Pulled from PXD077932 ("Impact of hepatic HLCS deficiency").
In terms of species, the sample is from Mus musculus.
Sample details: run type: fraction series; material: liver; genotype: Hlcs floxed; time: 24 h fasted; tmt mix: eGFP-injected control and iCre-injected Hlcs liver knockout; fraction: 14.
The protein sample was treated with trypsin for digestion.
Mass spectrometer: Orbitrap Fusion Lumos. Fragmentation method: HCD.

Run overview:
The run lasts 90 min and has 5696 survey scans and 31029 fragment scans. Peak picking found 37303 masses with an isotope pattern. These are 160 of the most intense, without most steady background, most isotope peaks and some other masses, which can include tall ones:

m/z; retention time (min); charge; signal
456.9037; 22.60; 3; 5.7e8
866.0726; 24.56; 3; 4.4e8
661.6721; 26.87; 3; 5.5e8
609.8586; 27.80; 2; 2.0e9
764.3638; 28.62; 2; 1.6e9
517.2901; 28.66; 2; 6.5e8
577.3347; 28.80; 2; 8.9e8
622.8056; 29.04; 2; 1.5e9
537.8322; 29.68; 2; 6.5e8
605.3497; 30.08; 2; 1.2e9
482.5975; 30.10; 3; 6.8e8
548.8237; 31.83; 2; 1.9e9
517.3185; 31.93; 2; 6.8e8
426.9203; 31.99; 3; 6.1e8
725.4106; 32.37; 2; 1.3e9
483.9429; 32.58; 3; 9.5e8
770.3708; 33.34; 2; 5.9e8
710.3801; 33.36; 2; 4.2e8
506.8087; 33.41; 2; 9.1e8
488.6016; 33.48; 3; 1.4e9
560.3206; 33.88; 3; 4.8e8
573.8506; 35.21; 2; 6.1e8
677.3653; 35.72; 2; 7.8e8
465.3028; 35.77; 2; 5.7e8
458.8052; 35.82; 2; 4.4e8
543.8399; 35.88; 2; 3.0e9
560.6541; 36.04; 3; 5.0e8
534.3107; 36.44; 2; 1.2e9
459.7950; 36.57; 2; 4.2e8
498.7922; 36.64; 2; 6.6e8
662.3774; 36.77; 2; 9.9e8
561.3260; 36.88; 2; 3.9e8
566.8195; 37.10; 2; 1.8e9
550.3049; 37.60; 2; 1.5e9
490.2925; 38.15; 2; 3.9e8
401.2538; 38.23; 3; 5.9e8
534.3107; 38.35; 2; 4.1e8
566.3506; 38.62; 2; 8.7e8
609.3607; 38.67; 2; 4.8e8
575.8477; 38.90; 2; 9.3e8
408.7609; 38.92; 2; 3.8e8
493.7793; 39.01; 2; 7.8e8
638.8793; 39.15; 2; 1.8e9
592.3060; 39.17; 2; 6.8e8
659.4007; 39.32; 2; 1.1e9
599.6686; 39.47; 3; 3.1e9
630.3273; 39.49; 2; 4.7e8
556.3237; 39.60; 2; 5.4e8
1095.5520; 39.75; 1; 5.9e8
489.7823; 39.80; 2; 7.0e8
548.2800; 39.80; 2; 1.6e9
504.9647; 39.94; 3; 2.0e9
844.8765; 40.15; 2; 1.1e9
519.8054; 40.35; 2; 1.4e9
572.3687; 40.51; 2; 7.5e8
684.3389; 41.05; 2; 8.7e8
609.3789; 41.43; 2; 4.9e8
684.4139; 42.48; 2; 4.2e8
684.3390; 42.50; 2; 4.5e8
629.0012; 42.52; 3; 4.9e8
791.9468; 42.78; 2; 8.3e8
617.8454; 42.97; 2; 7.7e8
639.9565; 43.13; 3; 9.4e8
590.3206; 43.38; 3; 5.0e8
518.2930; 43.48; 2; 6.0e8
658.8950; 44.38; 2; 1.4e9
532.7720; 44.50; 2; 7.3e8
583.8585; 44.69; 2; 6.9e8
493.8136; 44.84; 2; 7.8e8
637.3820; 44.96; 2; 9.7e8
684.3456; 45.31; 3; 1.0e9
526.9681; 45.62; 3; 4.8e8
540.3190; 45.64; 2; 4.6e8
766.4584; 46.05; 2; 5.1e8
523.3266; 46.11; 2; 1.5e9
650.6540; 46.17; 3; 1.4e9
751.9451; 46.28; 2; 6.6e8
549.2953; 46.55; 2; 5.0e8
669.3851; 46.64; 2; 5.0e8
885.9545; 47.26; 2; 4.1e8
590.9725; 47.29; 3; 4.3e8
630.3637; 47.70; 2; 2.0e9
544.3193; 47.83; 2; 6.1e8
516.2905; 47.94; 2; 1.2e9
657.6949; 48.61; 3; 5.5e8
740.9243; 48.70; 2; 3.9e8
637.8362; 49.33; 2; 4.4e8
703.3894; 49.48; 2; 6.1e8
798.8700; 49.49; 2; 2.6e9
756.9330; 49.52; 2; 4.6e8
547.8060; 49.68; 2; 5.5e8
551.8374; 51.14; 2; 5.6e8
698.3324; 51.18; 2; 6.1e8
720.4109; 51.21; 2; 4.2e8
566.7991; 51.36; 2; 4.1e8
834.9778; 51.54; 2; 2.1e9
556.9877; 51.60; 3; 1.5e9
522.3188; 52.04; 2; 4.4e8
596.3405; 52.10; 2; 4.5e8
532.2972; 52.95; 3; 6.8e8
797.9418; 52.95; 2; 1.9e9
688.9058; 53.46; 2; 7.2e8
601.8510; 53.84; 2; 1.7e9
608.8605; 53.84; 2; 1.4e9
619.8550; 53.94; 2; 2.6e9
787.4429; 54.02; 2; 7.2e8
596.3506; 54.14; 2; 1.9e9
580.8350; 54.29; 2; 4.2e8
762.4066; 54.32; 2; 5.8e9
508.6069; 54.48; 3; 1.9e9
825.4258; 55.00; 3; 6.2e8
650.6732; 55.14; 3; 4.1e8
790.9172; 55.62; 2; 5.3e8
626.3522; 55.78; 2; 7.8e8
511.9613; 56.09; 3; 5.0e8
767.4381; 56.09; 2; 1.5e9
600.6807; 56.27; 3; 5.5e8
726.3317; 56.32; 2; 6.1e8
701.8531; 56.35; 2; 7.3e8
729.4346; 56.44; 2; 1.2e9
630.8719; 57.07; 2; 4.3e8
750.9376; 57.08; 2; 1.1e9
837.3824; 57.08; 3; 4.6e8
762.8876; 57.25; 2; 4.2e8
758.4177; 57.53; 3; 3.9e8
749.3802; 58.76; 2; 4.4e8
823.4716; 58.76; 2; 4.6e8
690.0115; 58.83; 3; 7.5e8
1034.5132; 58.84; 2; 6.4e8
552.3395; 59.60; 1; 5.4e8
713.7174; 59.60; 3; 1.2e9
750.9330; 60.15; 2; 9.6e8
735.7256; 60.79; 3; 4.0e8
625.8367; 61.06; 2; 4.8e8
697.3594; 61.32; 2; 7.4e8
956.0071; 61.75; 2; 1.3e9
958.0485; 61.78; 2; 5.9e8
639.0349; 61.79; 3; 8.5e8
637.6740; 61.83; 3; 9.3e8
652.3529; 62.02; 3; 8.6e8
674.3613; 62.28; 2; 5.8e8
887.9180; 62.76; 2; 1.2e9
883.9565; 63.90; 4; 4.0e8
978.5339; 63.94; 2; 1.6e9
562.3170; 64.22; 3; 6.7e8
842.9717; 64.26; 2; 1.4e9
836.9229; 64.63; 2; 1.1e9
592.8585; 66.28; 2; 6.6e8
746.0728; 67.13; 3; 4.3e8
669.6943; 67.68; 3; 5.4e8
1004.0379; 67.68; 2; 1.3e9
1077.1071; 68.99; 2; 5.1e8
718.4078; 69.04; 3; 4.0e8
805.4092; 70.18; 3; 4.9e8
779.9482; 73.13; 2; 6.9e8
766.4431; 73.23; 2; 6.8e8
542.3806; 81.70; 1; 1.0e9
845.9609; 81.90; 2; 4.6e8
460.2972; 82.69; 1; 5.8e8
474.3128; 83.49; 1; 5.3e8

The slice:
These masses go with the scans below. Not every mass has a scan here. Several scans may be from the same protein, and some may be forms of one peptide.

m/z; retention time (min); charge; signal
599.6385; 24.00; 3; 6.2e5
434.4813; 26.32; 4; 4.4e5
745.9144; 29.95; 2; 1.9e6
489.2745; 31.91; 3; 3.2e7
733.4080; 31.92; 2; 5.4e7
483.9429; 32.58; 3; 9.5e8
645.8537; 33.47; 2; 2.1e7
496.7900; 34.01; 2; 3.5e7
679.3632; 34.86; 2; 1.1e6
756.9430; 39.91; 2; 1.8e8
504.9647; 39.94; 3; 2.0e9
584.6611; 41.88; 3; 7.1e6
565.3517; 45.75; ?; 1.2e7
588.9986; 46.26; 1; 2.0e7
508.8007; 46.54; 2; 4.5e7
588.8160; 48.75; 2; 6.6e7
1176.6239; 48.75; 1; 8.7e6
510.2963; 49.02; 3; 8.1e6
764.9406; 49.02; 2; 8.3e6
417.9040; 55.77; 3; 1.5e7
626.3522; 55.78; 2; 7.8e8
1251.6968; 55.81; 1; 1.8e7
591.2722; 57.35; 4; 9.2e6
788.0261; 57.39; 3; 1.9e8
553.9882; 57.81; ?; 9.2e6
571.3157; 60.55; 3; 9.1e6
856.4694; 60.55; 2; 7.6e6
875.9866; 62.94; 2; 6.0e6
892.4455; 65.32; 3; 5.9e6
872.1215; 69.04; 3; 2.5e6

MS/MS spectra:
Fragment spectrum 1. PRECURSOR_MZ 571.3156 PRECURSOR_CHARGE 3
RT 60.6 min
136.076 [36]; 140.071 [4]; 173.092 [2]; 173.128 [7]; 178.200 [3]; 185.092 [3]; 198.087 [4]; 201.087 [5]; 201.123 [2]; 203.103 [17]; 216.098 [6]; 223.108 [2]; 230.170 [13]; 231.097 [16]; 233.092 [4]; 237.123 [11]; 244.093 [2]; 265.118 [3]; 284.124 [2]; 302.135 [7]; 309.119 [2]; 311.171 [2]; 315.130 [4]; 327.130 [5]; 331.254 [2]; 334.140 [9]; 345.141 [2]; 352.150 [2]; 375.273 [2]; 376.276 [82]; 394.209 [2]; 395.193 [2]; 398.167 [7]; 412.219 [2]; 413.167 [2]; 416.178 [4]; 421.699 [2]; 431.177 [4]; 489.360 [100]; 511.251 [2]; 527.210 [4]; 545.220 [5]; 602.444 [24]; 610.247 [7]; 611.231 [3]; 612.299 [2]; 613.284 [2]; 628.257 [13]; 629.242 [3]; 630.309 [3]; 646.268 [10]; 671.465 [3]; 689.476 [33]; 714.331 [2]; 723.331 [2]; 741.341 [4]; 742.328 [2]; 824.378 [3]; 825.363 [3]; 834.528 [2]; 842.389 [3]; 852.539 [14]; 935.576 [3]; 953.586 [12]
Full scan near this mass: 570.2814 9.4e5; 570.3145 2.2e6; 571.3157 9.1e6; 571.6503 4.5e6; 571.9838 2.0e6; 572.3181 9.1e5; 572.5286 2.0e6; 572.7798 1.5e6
Assignment: TEAENTITYSLLK(+229.16) (almost certain, 99%)
Protein: Low affinity immunoglobulin gamma Fc region receptor II (Fcgr2, P08101)
Peak identities: 376.276 y1+, 489.360 y2+, 602.444 y3+, 689.476 y4+, 852.539 y5+, 953.586 y6+, 231.097 b2+, 302.135 b3+, 431.177 b4+, 545.220 b5+, 646.268 b6+, 671.465 y4-H2O+, 834.528 y5-H2O+, 935.576 y6-H2O+, 284.124 b3-H2O+, 413.167 b4-H2O+, 527.210 b5-H2O+, 628.257 b6-H2O+, 629.242 b6-NH3+, 741.341 b7-H2O+, 742.328 b7-NH3+, 842.389 b8-H2O+, 203.103 a2+, 173.092 int EA-CO, 173.128 int SL-CO, 198.087 int NT-H2O, 201.087 int EA, 201.123 int SL, 216.098 int NT, 237.123 int TY-CO, 244.093 int EN, 265.118 int TY, 315.130 int AEN, 327.130 int ENT-H2O, 334.140 int TYS-H2O, 345.141 int ENT, 352.150 int TYS, 416.178 int AENT, 136.076 imm(Y), 230.170 tag ion

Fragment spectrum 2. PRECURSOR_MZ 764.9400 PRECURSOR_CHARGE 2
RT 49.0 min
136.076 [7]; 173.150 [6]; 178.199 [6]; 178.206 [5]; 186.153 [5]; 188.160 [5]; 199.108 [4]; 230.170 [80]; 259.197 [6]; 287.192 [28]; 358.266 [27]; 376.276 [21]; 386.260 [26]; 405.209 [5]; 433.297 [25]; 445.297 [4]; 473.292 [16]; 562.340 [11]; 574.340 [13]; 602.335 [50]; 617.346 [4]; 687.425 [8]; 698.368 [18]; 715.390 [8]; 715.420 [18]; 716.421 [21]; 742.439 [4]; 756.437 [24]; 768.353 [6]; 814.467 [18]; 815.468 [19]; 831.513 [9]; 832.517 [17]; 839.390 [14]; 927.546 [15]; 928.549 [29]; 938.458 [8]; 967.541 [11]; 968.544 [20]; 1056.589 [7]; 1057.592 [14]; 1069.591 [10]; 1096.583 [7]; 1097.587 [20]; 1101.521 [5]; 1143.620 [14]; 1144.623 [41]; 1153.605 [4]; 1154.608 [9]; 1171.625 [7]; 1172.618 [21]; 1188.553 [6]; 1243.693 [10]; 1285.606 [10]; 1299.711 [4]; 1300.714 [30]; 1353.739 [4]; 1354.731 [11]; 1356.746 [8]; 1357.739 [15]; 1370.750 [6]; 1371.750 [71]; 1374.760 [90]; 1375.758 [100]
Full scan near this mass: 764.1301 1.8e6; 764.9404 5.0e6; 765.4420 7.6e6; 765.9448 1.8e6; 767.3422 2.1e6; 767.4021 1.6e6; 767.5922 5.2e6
Assignment: (+229.16)-GVSEIVH(+15.99)EGK(+229.16) (highly likely, 90%)
Protein: Fatty acid-binding protein, liver (Fabp1, P12710)
Peak identities: 376.276 y1+, 433.297 y2+, 562.340 y3+, 715.390 y4+, 814.467 y5+, 927.546 y6+, 1056.589 y7+, 1143.620 y8+, 287.192 b1+, 386.260 b2+, 473.292 b3+, 602.335 b4+, 715.420 b5+, 967.541 b7+, 1096.583 b8+, 1153.605 b9+, 698.368 y4-NH3+, 259.197 a1+, 358.266 a2+, 445.297 a3+, 574.340 a4+, 687.425 a5+, 230.170 tag ion, 815.468 y5+ 13C

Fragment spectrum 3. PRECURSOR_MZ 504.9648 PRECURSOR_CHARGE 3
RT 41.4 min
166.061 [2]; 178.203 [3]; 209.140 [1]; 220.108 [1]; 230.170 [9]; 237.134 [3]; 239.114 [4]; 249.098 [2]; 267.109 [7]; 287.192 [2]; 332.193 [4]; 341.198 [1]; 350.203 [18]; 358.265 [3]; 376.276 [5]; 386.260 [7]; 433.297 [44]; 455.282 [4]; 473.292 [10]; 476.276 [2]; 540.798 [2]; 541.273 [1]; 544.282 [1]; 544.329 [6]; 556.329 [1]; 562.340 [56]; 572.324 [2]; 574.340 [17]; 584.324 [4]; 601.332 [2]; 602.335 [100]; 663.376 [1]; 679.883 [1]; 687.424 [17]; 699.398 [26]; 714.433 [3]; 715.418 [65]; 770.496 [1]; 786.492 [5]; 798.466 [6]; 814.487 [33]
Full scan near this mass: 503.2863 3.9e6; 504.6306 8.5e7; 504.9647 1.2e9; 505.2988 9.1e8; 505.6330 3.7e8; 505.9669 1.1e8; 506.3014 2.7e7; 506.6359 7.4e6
Compared with scan 2, this peptide measures about 15.99 Da lighter. The peaks in common include that scan's b1+, b2+, b3+, b4+, b5+, y1+, y2+ and y3+. Shifted by that mass: scan 2's y4+ to 699.398, y5+ to 798.466.
Assignment: (+229.16)-GVSEIVHEGK(+229.16) (almost certain, 99%)
Protein: Fatty acid-binding protein, liver (Fabp1, P12710)
Peak identities: 376.276 y1+, 433.297 y2+, 562.340 y3+, 699.398 y4+, 350.203 y4++, 798.466 y5+, 287.192 b1+, 386.260 b2+, 473.292 b3+, 602.335 b4+, 715.418 b5+, 814.487 b6+, 476.276 b7++, 540.798 b8++, 544.329 y3-H2O+, 341.198 y4-H2O++, 455.282 b3-H2O+, 584.324 b4-H2O+, 358.265 a2+, 574.340 a4+, 687.424 a5+, 786.492 a6+, 209.140 int VH-CO, 237.134 int VH, 239.114 int HE-CO, 249.098 int HE-H2O, 267.109 int HE, 230.170 tag ion

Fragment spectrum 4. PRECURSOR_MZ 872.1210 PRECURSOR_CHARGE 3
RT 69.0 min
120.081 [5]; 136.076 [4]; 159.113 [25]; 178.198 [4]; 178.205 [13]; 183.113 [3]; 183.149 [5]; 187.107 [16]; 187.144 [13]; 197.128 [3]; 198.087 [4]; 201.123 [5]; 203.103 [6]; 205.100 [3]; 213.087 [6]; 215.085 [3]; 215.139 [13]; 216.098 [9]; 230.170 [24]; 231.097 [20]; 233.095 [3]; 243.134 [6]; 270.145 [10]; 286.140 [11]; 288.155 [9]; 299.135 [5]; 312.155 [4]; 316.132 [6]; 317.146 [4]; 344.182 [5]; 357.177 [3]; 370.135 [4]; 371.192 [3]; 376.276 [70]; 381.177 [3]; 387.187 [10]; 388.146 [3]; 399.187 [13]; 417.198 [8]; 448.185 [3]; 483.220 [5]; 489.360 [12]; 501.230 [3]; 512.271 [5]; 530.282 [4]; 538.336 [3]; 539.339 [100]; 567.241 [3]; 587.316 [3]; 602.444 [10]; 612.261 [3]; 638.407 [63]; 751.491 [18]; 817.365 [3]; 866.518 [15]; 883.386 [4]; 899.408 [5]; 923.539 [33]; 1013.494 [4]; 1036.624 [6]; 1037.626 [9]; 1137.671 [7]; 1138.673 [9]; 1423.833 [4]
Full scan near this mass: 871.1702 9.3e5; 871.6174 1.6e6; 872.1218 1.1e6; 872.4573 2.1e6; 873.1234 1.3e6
Assignment: SVTELNGDTITNTMTLGDIVYK(+229.16) (almost certain, 99%)
Protein: Fatty acid-binding protein, liver (Fabp1, P12710)
Peak identities: 376.276 y1+, 539.339 y2+, 638.407 y3+, 751.491 y4+, 866.518 y5+, 923.539 y6+, 1036.624 y7+, 1137.671 y8+, 187.107 b2+, 288.155 b3+, 417.198 b4+, 530.282 b5+, 270.145 b3-H2O+, 399.187 b4-H2O+, 512.271 b5-H2O+, 899.408 b9-H2O+, 159.113 a2+, 183.113 int VT-H2O, 187.144 int TI-CO, 197.128 int TI-H2O, 198.087 int TN-H2O, 201.123 int VT, 203.103 int TE-CO, 205.100 int TM-CO, 213.087 int TE-H2O, 215.085 int TM-H2O, 215.139 int TI, 216.098 int TN, 231.097 int TE, 233.095 int TM, 243.134 int EL, 286.140 int LGD, 299.135 int TNT-H2O, 317.146 int TNT, 344.182 int TEL, 357.177 int ELN, 387.187 int GDTI, 388.146 int NGDT, 448.185 int TNTM, 136.076 imm(Y), 230.170 tag ion, 1138.673 y8+ 13C

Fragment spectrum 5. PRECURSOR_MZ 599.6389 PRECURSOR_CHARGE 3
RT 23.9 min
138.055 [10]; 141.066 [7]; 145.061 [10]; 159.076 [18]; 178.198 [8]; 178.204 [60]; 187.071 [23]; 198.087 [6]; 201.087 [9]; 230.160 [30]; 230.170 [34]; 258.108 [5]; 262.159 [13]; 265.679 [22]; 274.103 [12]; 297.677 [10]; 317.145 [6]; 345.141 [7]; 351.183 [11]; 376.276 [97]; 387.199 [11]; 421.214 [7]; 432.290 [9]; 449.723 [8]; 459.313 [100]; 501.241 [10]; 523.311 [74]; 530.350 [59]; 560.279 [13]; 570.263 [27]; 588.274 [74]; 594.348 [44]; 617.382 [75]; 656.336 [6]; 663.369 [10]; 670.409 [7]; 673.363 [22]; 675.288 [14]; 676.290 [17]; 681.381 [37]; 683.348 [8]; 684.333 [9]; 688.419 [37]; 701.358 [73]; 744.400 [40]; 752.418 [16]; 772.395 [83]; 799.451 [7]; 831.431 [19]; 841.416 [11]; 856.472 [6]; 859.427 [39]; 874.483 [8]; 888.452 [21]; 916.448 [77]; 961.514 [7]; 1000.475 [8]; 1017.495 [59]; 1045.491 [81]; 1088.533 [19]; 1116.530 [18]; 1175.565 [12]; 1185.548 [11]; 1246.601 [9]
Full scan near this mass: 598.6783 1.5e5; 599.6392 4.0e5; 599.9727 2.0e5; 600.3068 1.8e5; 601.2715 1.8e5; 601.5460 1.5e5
Assignment: RTENSLASGEASAM(+15.99)K(+229.16) (almost certain, 99%)
Protein: Spliceosome associated factor 3, U4/U6 recycling protein (Sart3, Q9JLI8)
Peak identities: 376.276 y1+, 523.311 y2+, 262.159 y2++, 594.348 y3+, 297.677 y3++, 681.381 y4+, 752.418 y5+, 387.199 b3+, 501.241 b4+, 588.274 b5+, 701.358 b6+, 351.183 b6++, 772.395 b7+, 859.427 b8+, 916.448 b9+, 1045.491 b10+, 1116.530 b11+, 459.313 y2-CH4SO+, 530.350 y3-CH4SO+, 265.679 y3-CH4SO++, 617.382 y4-CH4SO+, 663.369 y4-H2O+, 688.419 y5-CH4SO+, 874.483 y7-CH4SO+, 961.514 y8-CH4SO+, 570.263 b5-H2O+, 683.348 b6-H2O+, 684.333 b6-NH3+, 841.416 b8-H2O+, 421.214 b8-H2O++, 449.723 b9-H2O++, 1185.548 b12-H2O+, 230.160 a2+, 560.279 a5+, 673.363 a6+, 744.400 a7+, 831.431 a8+, 888.452 a9+, 1017.495 a10+, 1088.533 a11+, 141.066 int AS-H2O, 145.061 int SG, 159.076 int AS, 187.071 int GE, 201.087 int EA, 258.108 int GEA, 274.103 int SGE, 345.141 int TEN, 230.170 tag ion

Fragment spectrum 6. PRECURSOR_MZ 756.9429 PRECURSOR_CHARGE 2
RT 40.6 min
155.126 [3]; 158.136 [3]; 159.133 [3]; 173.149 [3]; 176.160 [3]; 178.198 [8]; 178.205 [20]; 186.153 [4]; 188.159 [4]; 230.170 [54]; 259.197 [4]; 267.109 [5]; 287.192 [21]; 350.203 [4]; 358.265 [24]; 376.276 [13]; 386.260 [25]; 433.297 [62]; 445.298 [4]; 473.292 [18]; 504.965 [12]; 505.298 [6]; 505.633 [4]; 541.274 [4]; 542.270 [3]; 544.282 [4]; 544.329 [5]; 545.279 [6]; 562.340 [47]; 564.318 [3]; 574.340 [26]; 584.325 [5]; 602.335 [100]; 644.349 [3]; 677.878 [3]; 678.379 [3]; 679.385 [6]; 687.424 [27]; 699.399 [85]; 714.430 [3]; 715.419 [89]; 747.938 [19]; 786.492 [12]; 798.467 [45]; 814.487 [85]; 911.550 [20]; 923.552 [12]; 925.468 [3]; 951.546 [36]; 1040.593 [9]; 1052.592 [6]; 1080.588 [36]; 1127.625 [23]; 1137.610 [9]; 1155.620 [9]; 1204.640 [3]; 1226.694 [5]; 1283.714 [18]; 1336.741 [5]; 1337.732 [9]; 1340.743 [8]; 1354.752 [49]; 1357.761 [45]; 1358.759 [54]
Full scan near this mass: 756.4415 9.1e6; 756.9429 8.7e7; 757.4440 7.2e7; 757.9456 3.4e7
Same neutral mass as scan 3, at another charge. Shared peaks include scan 3's b4+, b5+, b6+, y1+, y2+, y3+, y4+ and y5+.
Assignment: (+229.16)-GVSEIVHEGK(+229.16) (almost certain, 99%)
Protein: Fatty acid-binding protein, liver (Fabp1, P12710)
Peak identities: 376.276 y1+, 433.297 y2+, 562.340 y3+, 699.399 y4+, 798.467 y5+, 911.550 y6+, 1040.593 y7+, 1127.625 y8+, 564.318 y8++, 1226.694 y9+, 287.192 b1+, 386.260 b2+, 473.292 b3+, 602.335 b4+, 715.419 b5+, 814.487 b6+, 951.546 b7+, 1080.588 b8+, 1137.610 b9+, 544.329 y3-H2O+, 584.325 b4-H2O+, 259.197 a1+, 358.265 a2+, 445.298 a3+, 574.340 a4+, 687.424 a5+, 786.492 a6+, 923.552 a7+, 1052.592 a8+, 747.938 precursor-H2O++, 267.109 int HE, 230.170 tag ion

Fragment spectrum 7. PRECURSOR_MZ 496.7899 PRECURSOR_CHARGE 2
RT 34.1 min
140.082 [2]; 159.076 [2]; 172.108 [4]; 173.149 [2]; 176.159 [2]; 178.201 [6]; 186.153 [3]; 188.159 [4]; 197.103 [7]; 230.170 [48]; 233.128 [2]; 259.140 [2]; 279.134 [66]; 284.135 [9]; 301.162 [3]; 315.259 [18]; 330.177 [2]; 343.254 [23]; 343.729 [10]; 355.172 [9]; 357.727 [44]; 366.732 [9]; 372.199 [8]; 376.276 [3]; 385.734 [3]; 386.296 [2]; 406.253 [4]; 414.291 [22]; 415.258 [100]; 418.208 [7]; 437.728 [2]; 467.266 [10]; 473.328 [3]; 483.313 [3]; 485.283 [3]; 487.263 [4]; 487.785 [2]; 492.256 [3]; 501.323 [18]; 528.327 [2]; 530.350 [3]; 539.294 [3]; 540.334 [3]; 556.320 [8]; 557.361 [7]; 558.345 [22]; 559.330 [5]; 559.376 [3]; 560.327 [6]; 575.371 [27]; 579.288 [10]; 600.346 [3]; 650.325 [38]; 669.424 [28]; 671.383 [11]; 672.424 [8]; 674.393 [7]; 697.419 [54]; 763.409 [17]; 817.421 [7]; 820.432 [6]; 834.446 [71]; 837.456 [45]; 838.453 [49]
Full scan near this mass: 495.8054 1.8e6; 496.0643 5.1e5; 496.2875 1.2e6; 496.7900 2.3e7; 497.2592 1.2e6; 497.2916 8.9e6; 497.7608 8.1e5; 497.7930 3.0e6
Assignment: (+229.16)-IASGRPY (almost certain, 99%)
Protein: Betaine--homocysteine S-methyltransferase 1 (Bhmt, O35490)
Peak identities: 279.134 y2+, 492.256 y4+, 579.288 y5+, 650.325 y6+, 343.254 b1+, 414.291 b2+, 501.323 b3+, 558.345 b4+, 357.727 b5++, 406.253 b6++, 418.208 y3-NH3+, 483.313 b3-H2O+, 540.334 b4-H2O+, 697.419 b5-NH3+, 315.259 a1+, 386.296 a2+, 473.328 a3+, 530.350 a4+, 487.785 precursor-H2O++, 301.162 int SGR, 372.199 int ASGR, 230.170 tag ion

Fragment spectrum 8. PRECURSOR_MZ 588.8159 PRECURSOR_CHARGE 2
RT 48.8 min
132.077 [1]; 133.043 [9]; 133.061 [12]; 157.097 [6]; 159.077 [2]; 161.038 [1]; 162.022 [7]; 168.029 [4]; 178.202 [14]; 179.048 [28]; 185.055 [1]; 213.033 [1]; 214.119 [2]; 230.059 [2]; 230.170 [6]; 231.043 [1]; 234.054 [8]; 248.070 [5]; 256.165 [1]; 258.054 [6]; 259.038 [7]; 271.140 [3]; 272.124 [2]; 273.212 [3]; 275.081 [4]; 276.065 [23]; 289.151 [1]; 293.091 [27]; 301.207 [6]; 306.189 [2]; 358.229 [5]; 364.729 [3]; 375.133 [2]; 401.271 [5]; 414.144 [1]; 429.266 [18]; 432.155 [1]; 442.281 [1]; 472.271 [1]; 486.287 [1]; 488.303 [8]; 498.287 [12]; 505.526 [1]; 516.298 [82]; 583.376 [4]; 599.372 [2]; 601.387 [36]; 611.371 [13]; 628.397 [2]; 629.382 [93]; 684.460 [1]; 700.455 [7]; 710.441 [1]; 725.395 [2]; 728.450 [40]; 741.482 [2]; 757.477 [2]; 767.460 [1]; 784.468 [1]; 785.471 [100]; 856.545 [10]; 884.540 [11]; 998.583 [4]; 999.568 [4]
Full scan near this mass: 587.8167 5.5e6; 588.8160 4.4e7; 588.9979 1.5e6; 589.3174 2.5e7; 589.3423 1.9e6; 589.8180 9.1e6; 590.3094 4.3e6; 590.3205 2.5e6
Assignment: (+229.16)-AGASIVGVNC(+57.02) (almost certain, 99%)
Protein: Betaine--homocysteine S-methyltransferase 1 (Bhmt, O35490)
Peak identities: 179.048 y1+, 293.091 y2+, 301.207 b1+, 358.229 b2+, 429.266 b3+, 516.298 b4+, 629.382 b5+, 728.450 b6+, 785.471 b7+, 884.540 b8+, 998.583 b9+, 161.038 y1-H2O+, 275.081 y2-H2O+, 276.065 y2-NH3+, 375.133 y3-NH3+, 432.155 y4-NH3+, 498.287 b4-H2O+, 611.371 b5-H2O+, 710.441 b6-H2O+, 767.460 b7-H2O+, 273.212 a1+, 401.271 a3+, 488.303 a4+, 601.387 a5+, 700.455 a6+, 757.477 a7+, 856.545 a8+, 157.097 int VG, 159.077 int AS, 214.119 int VN, 256.165 int VGV, 271.140 int GVN, 133.043 imm(C(cam)), 230.170 tag ion

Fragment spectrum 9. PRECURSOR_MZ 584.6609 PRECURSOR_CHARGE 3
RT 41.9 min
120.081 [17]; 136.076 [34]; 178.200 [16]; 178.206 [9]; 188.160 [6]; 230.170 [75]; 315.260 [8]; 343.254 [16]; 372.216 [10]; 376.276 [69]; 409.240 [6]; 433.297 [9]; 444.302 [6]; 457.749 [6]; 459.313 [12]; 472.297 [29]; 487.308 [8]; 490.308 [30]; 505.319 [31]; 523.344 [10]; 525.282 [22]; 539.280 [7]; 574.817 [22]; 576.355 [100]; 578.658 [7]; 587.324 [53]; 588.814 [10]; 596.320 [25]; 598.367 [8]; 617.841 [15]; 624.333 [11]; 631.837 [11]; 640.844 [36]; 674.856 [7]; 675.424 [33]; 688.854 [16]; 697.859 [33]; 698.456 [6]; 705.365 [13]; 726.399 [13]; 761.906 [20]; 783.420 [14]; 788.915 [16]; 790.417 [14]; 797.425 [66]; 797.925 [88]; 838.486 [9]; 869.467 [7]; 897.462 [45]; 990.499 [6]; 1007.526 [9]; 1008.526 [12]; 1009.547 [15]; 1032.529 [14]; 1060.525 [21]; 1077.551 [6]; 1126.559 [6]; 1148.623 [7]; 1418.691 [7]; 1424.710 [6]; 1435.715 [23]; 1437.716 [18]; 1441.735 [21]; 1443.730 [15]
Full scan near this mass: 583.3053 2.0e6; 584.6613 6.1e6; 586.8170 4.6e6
Assignment: (+229.16)-LEN(+0.98)RGNYVAEK(+229.16) (almost certain, 99%)
Protein: Betaine--homocysteine S-methyltransferase 1 (Bhmt, O35490)
Peak identities: 376.276 y1+, 505.319 y2+, 576.355 y3+, 675.424 y4+, 838.486 y5+, 1009.547 y7+, 640.844 y9++, 705.365 y10++, 343.254 b1+, 472.297 b2+, 587.324 b3+, 372.216 b4++, 457.749 b6++, 1077.551 b7+, 539.280 b7++, 588.814 b8++, 624.333 b9++, 688.854 b10++, 487.308 y2-H2O+, 1148.623 y8-NH3+, 574.817 y8-NH3++, 631.837 y9-H2O++, 726.399 b4-NH3+, 783.420 b5-NH3+, 897.462 b6-NH3+, 1060.525 b7-NH3+, 315.260 a1+, 444.302 a2+, 578.658 precursor-H2O+++, 136.076 imm(Y), 230.170 tag ion

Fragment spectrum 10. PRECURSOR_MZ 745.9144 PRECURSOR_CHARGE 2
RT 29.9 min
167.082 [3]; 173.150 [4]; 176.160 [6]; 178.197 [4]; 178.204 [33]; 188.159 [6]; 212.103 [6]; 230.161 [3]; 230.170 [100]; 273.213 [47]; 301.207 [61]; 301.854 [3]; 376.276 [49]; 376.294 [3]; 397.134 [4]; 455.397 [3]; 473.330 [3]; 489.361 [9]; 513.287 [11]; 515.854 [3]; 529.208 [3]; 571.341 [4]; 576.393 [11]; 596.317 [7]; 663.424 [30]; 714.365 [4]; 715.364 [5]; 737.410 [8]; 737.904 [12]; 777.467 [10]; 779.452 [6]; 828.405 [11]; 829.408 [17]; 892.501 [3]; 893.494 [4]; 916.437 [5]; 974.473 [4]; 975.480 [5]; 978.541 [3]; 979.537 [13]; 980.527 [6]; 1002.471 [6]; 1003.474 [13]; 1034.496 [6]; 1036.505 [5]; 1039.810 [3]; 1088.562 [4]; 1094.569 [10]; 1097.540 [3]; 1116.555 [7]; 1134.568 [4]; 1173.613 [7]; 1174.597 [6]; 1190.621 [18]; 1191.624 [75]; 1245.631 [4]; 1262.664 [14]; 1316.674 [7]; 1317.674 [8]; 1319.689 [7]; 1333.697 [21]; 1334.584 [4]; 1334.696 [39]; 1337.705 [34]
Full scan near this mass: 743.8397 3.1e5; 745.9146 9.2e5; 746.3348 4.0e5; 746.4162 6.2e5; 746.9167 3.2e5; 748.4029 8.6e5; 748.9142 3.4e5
Assignment: (+229.16)-APN(+0.98)SNNSSIK(+229.16) (more likely than not, 75%); alternatively (+229.16)-APNSN(+0.98)NSSIK(+229.16) (less likely, 15%)
Protein: Mitochondrial inner membrane protein OXA1L (Oxa1l, Q8BGA9)
Peak identities for the first candidate: 376.276 y1+, 489.361 y2+, 576.393 y3+, 663.424 y4+, 777.467 y5+, 978.541 y7+, 1190.621 y9+, 301.207 b1+, 513.287 b3+, 714.365 b5+, 828.405 b6+, 1002.471 b8+, 1097.540 b9-H2O+, 273.213 a1+, 974.473 a8+, 230.170 tag ion

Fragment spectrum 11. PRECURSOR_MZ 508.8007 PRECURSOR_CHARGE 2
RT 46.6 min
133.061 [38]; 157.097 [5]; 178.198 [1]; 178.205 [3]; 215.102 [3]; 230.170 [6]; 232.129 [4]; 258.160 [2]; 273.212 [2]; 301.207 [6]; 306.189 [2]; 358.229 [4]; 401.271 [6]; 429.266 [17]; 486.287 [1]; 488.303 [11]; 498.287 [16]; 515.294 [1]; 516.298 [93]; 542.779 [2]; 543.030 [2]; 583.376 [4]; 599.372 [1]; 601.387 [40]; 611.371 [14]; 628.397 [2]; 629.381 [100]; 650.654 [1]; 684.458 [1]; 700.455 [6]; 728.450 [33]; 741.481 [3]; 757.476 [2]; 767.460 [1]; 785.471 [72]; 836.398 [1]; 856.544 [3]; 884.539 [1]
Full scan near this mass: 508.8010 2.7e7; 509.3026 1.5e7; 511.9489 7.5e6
Compared with scan 8, this peptide measures about 160.03 Da lighter. Recurring here: that scan's b1+, b2+, b3+, b4+, b5+, b6+, b7+ and b8+. Moved by the same mass: that scan's y2+ to 133.061 (y1+ here).
Assignment: (+229.16)-AGASIVGVN (almost certain, 99%)
Protein: Betaine--homocysteine S-methyltransferase 1 (Bhmt, O35490)
Peak identities: 133.061 y1+, 232.129 y2+, 301.207 b1+, 358.229 b2+, 429.266 b3+, 516.298 b4+, 629.381 b5+, 728.450 b6+, 785.471 b7+, 884.539 b8+, 215.102 y2-NH3+, 498.287 b4-H2O+, 611.371 b5-H2O+, 767.460 b7-H2O+, 273.212 a1+, 401.271 a3+, 488.303 a4+, 601.387 a5+, 700.455 a6+, 757.476 a7+, 856.544 a8+, 157.097 int VG, 230.170 tag ion

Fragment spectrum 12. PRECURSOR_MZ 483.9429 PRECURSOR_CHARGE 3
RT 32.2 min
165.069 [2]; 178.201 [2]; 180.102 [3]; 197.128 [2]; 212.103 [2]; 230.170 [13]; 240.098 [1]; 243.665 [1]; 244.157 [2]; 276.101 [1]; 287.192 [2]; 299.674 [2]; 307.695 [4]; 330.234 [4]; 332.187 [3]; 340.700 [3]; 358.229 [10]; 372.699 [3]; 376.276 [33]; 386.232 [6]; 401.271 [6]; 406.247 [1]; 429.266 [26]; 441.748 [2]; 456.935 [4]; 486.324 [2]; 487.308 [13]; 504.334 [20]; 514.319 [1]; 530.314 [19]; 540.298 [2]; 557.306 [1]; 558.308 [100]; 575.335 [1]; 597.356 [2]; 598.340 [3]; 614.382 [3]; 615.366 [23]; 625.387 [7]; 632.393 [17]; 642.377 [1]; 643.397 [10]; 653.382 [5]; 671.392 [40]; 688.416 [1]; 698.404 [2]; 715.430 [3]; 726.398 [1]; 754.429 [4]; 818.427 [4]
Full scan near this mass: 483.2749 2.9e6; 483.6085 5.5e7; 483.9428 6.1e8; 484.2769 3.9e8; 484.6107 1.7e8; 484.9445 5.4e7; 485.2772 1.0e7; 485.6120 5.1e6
Assignment: (+229.16)-GAAELM(+15.99)QQK(+229.16) (almost certain, 99%)
Protein: Betaine--homocysteine S-methyltransferase 1 (Bhmt, O35490)
Peak identities: 376.276 y1+, 504.334 y2+, 632.393 y3+, 287.192 b1+, 358.229 b2+, 429.266 b3+, 558.308 b4+, 671.392 b5+, 818.427 b6+, 486.324 y2-H2O+, 487.308 y2-NH3+, 244.157 y2-NH3++, 614.382 y3-H2O+, 615.366 y3-NH3+, 715.430 y4-CH4SO+, 540.298 b4-H2O+, 653.382 b5-H2O+, 754.429 b6-CH4SO+, 330.234 a2+, 401.271 a3+, 530.314 a4+, 643.397 a5+, 276.101 int M(+15.99)Q, 230.170 tag ion

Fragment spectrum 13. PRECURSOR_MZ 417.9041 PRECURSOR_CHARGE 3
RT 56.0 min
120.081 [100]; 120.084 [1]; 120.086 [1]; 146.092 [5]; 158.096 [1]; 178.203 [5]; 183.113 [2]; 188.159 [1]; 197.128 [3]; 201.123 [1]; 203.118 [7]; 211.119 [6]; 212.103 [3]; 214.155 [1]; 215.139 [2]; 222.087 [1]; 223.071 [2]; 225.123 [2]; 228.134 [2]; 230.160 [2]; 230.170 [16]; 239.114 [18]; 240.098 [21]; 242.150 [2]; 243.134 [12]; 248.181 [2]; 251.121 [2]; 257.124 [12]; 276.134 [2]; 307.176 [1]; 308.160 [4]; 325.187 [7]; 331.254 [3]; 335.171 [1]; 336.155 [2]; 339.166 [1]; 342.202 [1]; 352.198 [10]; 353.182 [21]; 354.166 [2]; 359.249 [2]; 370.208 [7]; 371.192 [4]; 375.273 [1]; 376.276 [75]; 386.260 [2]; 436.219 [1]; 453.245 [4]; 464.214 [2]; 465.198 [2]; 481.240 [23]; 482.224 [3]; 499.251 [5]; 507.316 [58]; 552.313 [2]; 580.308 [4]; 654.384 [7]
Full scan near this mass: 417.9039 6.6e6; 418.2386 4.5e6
Assignment: QQLEVFMK(+229.16) (almost certain, 99%)
Protein: Betaine--homocysteine S-methyltransferase 1 (Bhmt, O35490)
Peak identities: 376.276 y1+, 507.316 y2+, 654.384 y3+, 257.124 b2+, 370.208 b3+, 499.251 b4+, 359.249 y1-NH3+, 239.114 b2-H2O+, 240.098 b2-NH3+, 352.198 b3-H2O+, 353.182 b3-NH3+, 481.240 b4-H2O+, 482.224 b4-NH3+, 580.308 b5-H2O+, 214.155 int QL-CO, 215.139 int LE-CO, 225.123 int LE-H2O, 242.150 int QL, 243.134 int LE, 342.202 int LEV, 371.192 int QLE, 120.081 imm(F), 230.170 tag ion

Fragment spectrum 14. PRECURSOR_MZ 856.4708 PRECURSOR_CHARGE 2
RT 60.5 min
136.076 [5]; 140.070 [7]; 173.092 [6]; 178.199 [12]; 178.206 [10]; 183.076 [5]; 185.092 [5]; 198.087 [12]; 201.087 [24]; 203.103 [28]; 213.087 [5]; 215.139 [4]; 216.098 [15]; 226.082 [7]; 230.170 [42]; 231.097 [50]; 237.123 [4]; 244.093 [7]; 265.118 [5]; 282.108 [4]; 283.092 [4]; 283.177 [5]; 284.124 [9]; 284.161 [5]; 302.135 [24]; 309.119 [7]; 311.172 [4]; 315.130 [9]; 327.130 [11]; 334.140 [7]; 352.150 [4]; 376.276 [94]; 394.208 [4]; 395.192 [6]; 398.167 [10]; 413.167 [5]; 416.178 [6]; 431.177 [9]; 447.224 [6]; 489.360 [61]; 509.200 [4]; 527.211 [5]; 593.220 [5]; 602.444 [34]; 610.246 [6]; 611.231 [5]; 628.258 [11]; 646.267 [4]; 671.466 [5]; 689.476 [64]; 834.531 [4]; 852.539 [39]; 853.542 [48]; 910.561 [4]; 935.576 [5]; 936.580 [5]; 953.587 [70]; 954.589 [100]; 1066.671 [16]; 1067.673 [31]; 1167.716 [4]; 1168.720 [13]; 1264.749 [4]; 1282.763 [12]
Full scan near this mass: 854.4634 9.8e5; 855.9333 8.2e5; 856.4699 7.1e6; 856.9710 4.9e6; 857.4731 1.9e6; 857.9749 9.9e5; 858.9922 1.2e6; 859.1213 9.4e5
The same neutral mass as scan 1, at another charge and at about the same time. Shared peaks include scan 1's b4+, b6+, y1+, y2+, y3+, y4+, y5+ and y6+.
Assignment: TEAENTITYSLLK(+229.16) (almost certain, 99%)
Protein: Low affinity immunoglobulin gamma Fc region receptor II (Fcgr2, P08101)
Peak identities: 376.276 y1+, 489.360 y2+, 602.444 y3+, 689.476 y4+, 852.539 y5+, 953.587 y6+, 1066.671 y7+, 1167.716 y8+, 231.097 b2+, 302.135 b3+, 431.177 b4+, 646.267 b6+, 671.466 y4-H2O+, 834.531 y5-H2O+, 935.576 y6-H2O+, 213.087 b2-H2O+, 284.124 b3-H2O+, 413.167 b4-H2O+, 527.211 b5-H2O+, 628.258 b6-H2O+, 203.103 a2+, 173.092 int EA-CO, 183.076 int EA-H2O, 198.087 int NT-H2O, 201.087 int EA, 215.139 int TI, 216.098 int NT, 226.082 int EN-H2O, 237.123 int TY-CO, 244.093 int EN, 265.118 int TY, 315.130 int AEN, 334.140 int TYS-H2O, 352.150 int TYS, 416.178 int AENT, 136.076 imm(Y), 230.170 tag ion, 936.580 y6-H2O+ 13C

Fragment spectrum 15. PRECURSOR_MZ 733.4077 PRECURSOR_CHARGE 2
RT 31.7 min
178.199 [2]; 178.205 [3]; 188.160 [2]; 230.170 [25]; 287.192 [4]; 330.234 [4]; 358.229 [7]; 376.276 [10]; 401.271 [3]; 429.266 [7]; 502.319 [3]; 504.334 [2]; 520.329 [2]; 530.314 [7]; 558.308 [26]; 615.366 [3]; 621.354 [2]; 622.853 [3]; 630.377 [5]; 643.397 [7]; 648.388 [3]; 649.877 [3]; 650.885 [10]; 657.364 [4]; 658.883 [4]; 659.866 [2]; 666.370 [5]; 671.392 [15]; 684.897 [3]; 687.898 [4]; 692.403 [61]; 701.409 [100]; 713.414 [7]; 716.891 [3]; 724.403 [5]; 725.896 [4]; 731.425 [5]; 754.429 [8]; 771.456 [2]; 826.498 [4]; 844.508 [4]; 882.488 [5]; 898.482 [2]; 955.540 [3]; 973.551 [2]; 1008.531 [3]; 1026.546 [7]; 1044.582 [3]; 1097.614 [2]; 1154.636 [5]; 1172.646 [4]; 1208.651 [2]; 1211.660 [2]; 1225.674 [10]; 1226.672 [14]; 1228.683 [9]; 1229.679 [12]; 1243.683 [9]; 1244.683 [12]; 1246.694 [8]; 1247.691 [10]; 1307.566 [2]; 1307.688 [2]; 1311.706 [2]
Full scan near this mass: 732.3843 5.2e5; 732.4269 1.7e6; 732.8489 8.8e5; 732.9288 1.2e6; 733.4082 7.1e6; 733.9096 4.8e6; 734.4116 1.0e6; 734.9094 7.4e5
Compared with scan 12, this peptide measures about 15.99 Da heavier. The peaks in common include that scan's b1+, b2+, b3+, b4+, b5+, y1+ and y2+.
Assignment: (+229.16)-GAAELM(+31.99)QQK(+229.16) (highly likely, 90%)
Protein: Betaine--homocysteine S-methyltransferase 1 (Bhmt, O35490)
Peak identities: 376.276 y1+, 504.334 y2+, 287.192 b1+, 358.229 b2+, 429.266 b3+, 558.308 b4+, 671.392 b5+, 615.366 y3-NH3+, 330.234 a2+, 401.271 a3+, 530.314 a4+, 643.397 a5+, 724.403 precursor-H2O++, 230.170 tag ion

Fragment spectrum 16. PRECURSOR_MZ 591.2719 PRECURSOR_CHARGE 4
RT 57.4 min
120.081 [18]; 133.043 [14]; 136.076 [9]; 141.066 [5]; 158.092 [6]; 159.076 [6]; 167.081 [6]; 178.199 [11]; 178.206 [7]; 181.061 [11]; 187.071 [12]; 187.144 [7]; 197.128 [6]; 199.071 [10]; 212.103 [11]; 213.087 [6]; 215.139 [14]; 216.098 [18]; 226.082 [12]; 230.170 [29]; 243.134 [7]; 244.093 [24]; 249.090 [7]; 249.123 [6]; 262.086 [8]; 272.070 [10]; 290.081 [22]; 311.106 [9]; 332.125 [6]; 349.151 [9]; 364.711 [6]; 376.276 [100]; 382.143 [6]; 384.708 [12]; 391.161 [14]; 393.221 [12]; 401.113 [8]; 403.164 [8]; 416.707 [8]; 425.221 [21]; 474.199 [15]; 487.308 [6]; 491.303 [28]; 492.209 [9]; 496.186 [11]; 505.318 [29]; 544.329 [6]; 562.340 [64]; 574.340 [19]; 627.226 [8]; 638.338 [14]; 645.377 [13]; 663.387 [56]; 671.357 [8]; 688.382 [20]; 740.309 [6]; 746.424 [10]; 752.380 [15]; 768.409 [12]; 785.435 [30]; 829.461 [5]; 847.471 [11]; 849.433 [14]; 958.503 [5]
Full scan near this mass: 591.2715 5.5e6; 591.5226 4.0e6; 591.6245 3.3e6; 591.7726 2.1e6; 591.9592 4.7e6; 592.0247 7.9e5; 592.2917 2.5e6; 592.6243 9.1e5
Assignment: NEFTLGEEC(+57.02)ELETM(+15.99)TGEK(+229.16) (highly likely, 90%)
Protein: Fatty acid-binding protein, liver (Fabp1, P12710)
Peak identities: 376.276 y1+, 505.318 y2+, 562.340 y3+, 663.387 y4+, 244.093 b2+, 391.161 b3+, 492.209 b4+, 487.308 y2-H2O+, 544.329 y3-H2O+, 645.377 y4-H2O+, 746.424 y5-CH4SO+, 847.471 y6-CH4SO+, 226.082 b2-H2O+, 474.199 b4-H2O+, 216.098 a2+, 141.066 int TG-H2O, 159.076 int TG, 187.071 int GE, 187.144 int TL-CO, 197.128 int TL-H2O, 215.139 int TL, 243.134 int EL, 249.090 int TM(+15.99), 249.123 int FT, 262.086 int EC(+57.02)-CO, 272.070 int EC(+57.02)-H2O, 290.081 int EC(+57.02), 403.164 int C(+57.02)EL, 120.081 imm(F), 133.043 imm(C(cam)), 230.170 tag ion

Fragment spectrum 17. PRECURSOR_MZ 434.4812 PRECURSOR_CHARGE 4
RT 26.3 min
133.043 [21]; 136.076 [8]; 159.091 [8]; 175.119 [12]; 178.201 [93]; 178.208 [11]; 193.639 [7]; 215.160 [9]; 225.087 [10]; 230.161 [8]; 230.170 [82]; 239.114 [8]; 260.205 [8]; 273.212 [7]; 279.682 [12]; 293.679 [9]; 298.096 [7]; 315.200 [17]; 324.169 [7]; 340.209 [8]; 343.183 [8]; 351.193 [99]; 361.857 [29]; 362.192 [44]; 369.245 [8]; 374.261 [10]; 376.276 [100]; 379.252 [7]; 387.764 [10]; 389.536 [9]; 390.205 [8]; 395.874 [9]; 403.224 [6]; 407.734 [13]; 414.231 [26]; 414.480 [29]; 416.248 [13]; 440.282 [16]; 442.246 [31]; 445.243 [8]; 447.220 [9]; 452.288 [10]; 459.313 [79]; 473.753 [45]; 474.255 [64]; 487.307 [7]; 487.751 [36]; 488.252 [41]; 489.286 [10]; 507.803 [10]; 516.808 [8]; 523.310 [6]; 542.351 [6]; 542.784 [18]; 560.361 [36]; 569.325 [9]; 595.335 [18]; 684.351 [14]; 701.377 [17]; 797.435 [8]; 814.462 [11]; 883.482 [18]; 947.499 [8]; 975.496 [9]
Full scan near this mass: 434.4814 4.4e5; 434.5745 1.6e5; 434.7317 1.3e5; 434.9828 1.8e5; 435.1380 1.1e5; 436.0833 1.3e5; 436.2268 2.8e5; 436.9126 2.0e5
Assignment: (+229.16)-RAEDLC(+57.02)HTM(+15.99)K(+229.16) (almost certain, 99%)
Protein: Leucine zipper protein 1 (Luzp1, Q8R4U7)
Peak identities: 376.276 y1+, 523.310 y2+, 193.639 b1++, 293.679 b3++, 701.377 b4+, 351.193 b4++, 814.462 b5+, 407.734 b5++, 487.751 b6++, 459.313 y2-CH4SO+, 560.361 y3-CH4SO+, 440.282 b2-NH3+, 569.325 b3-NH3+, 684.351 b4-NH3+, 797.435 b5-NH3+, 133.043 imm(C(cam)), 230.170 tag ion, 488.252 b6++ 13C

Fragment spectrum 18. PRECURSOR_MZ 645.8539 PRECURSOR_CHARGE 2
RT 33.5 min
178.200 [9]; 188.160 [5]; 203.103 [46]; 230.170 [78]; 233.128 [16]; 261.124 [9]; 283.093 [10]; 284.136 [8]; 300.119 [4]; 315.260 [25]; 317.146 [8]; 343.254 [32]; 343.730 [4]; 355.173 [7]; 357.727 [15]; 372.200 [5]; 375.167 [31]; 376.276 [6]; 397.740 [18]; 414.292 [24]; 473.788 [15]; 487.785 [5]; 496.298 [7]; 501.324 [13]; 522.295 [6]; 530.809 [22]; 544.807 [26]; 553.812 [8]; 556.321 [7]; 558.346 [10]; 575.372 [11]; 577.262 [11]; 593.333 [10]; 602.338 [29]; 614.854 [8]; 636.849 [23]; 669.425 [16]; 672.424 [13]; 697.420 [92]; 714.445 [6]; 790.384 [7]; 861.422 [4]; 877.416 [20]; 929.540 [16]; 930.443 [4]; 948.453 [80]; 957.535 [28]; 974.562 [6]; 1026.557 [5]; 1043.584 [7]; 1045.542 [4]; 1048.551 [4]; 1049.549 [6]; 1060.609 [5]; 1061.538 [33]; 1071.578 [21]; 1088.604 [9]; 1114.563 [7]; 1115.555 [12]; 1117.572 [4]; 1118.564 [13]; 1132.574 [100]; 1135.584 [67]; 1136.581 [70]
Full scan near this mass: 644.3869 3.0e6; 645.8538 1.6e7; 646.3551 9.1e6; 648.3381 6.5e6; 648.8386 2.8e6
Relative to scan 7, the neutral mass is about 298.13 Da heavier. The peaks in common include scan 7's b1+, b2+, b3+, b4+ and b5++. Shifted by that mass: scan 7's y2+ to 577.262 (y5+ here), y4+ to 790.384 (y7+ here), y5+ to 877.416 (y8+ here), y6+ to 948.453 (y9+ here).
Assignment: (+229.16)-IASGRPYNPS (almost certain, 99%)
Protein: Betaine--homocysteine S-methyltransferase 1 (Bhmt, O35490)
Peak identities: 203.103 y2+, 317.146 y3+, 577.262 y5+, 790.384 y7+, 877.416 y8+, 948.453 y9+, 343.254 b1+, 414.292 b2+, 501.324 b3+, 558.346 b4+, 714.445 b5+, 357.727 b5++, 974.562 b7+, 487.785 b7++, 1088.604 b8+, 544.807 b8++, 593.333 b9++, 300.119 y3-NH3+, 930.443 y9-H2O+, 697.420 b5-NH3+, 397.740 b6-NH3++, 957.535 b7-NH3+, 1071.578 b8-NH3+, 315.260 a1+, 1060.609 a8+, 636.849 precursor-H2O++, 233.128 int PY-CO, 261.124 int PY, 372.200 int ASGR, 375.167 int PYN, 230.170 tag ion

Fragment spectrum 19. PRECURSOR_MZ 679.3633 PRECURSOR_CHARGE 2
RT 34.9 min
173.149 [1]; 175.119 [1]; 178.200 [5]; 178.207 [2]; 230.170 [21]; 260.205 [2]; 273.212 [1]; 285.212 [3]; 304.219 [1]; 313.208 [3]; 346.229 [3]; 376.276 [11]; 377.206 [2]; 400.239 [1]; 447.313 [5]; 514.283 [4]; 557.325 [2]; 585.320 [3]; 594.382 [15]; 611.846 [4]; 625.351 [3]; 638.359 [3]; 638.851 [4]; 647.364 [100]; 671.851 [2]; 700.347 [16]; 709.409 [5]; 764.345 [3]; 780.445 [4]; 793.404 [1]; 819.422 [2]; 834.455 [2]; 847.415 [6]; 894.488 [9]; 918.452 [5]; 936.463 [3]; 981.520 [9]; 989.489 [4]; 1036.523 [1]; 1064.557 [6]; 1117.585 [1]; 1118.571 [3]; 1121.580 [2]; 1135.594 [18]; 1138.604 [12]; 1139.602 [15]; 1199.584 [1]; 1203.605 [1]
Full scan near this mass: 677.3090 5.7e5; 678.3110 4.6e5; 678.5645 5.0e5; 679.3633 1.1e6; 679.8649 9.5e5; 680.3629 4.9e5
Assignment: (+229.16)-M(+15.99)SNADFAK(+229.16) (almost certain, 99%)
Protein: Spliceosome associated factor 3, U4/U6 recycling protein (Sart3, Q9JLI8)
Peak identities: 376.276 y1+, 447.313 y2+, 594.382 y3+, 709.409 y4+, 780.445 y5+, 894.488 y6+, 981.520 y7+, 377.206 b1+, 764.345 b5+, 400.239 b2-CH4SO+, 514.283 b3-CH4SO+, 585.320 b4-CH4SO+, 700.347 b5-CH4SO+, 847.415 b6-CH4SO+, 918.452 b7-CH4SO+, 647.364 precursor-CH4SO++, 230.170 tag ion

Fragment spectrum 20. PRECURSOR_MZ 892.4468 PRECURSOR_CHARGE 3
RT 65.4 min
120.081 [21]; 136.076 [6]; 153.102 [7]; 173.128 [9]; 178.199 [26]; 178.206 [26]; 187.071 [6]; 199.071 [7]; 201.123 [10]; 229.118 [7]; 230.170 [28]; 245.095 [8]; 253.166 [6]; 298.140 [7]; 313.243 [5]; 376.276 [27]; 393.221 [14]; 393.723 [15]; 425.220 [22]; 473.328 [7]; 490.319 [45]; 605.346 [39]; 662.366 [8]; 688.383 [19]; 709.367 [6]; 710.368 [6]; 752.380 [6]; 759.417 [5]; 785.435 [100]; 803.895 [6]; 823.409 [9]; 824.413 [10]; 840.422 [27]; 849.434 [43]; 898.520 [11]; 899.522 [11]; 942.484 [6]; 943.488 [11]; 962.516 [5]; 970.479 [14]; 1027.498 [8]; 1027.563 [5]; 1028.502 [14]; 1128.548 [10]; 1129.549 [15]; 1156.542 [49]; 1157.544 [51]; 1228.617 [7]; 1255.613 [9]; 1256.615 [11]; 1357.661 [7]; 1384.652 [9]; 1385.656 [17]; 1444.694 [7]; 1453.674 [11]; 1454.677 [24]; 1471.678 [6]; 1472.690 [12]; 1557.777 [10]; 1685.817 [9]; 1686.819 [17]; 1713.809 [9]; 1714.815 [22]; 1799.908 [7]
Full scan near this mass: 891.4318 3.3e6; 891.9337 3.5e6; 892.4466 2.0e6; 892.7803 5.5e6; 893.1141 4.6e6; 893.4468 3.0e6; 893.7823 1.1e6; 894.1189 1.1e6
Assignment: IREYFGGFGEVESIELPM(+15.99)DNK(+229.16) (almost certain, 99%)
Protein: Heterogeneous nuclear ribonucleoprotein D0 (Hnrnpd, Q60668)
Peak identities: 376.276 y1+, 490.319 y2+, 605.346 y3+, 752.380 y4+, 849.434 y5+, 425.220 y5++, 962.516 y6+, 709.367 b5+, 823.409 b7+, 970.479 b8+, 1027.498 b9+, 1156.542 b10+, 1255.613 b11+, 1384.652 b12+, 1471.678 b13+, 1713.809 b15+, 688.383 y4-CH4SO+, 785.435 y5-CH4SO+, 393.221 y5-CH4SO++, 898.520 y6-CH4SO+, 1027.563 y7-CH4SO+, 253.166 b2-NH3+, 1453.674 b13-H2O+, 942.484 a8+, 1128.548 a10+, 1685.817 a15+, 120.081 imm(F), 136.076 imm(Y), 230.170 tag ion, 824.413 b7+ 13C, 899.522 y6-CH4SO+ 13C, 1157.544 b10+ 13C, 1256.615 b11+ 13C, 1686.819 a15+ 13C

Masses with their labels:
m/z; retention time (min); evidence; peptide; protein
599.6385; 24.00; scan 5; RTENSLASGEASAM(+15.99)K(+229.16); Sart3
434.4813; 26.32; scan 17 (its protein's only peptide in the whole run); (+229.16)-RAEDLC(+57.02)HTM(+15.99)K(+229.16); Luzp1 (rests on one peptide)
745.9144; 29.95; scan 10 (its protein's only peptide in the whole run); (+229.16)-APN(+0.98)SNNSSIK(+229.16) (site uncertain); Oxa1l (rests on one peptide)
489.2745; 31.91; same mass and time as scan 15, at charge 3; (+229.16)-GAAELM(+31.99)QQK(+229.16); Bhmt
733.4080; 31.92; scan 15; (+229.16)-GAAELM(+31.99)QQK(+229.16); Bhmt
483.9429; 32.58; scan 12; (+229.16)-GAAELM(+15.99)QQK(+229.16); Bhmt
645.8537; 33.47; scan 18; (+229.16)-IASGRPYNPS; Bhmt
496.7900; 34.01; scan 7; (+229.16)-IASGRPY; Bhmt
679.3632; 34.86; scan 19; (+229.16)-M(+15.99)SNADFAK(+229.16); Sart3
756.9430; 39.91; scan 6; (+229.16)-GVSEIVHEGK(+229.16); Fabp1
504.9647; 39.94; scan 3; (+229.16)-GVSEIVHEGK(+229.16); Fabp1
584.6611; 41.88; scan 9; (+229.16)-LEN(+0.98)RGNYVAEK(+229.16); Bhmt
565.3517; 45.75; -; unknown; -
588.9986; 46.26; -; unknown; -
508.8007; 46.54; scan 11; (+229.16)-AGASIVGVN; Bhmt
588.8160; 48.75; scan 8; (+229.16)-AGASIVGVNC(+57.02); Bhmt
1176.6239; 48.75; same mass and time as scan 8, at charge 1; (+229.16)-AGASIVGVNC(+57.02); Bhmt
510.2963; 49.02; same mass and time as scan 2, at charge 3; (+229.16)-GVSEIVH(+15.99)EGK(+229.16); Fabp1
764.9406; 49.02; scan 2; (+229.16)-GVSEIVH(+15.99)EGK(+229.16); Fabp1
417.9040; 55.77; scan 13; QQLEVFMK(+229.16); Bhmt
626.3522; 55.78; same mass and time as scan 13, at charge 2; QQLEVFMK(+229.16); Bhmt
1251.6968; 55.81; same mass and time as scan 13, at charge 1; QQLEVFMK(+229.16); Bhmt
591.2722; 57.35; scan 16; NEFTLGEEC(+57.02)ELETM(+15.99)TGEK(+229.16); Fabp1
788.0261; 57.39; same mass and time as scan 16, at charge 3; NEFTLGEEC(+57.02)ELETM(+15.99)TGEK(+229.16); Fabp1
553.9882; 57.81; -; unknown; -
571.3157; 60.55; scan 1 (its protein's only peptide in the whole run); TEAENTITYSLLK(+229.16); Fcgr2 (rests on one peptide)
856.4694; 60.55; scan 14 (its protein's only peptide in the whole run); TEAENTITYSLLK(+229.16); Fcgr2 (rests on one peptide)
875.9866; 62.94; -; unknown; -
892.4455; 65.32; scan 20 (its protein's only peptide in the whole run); IREYFGGFGEVESIELPM(+15.99)DNK(+229.16); Hnrnpd (rests on one peptide)
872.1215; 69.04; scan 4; SVTELNGDTITNTMTLGDIVYK(+229.16); Fabp1

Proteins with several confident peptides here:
- Scans 2, 3, 4, 6 and 16: 3 peptides of Fatty acid-binding protein, liver (Fabp1, P12710). These scans cover residues 37-46, 61-78 and 100-121 of its 127 residues.
- Scans 5 and 19: 2 peptides of Spliceosome associated factor 3, U4/U6 recycling protein (Sart3, Q9JLI8). These scans cover residues 647-661 and 950-957 of its 962 residues.
- Scans 7, 8, 9, 11, 12, 13, 15 and 18: 7 peptides of Betaine--homocysteine S-methyltransferase 1 (Bhmt, O35490). These scans cover residues 83-93, 143-150, 208-217, 357-366 and 378-386 of its 407 residues.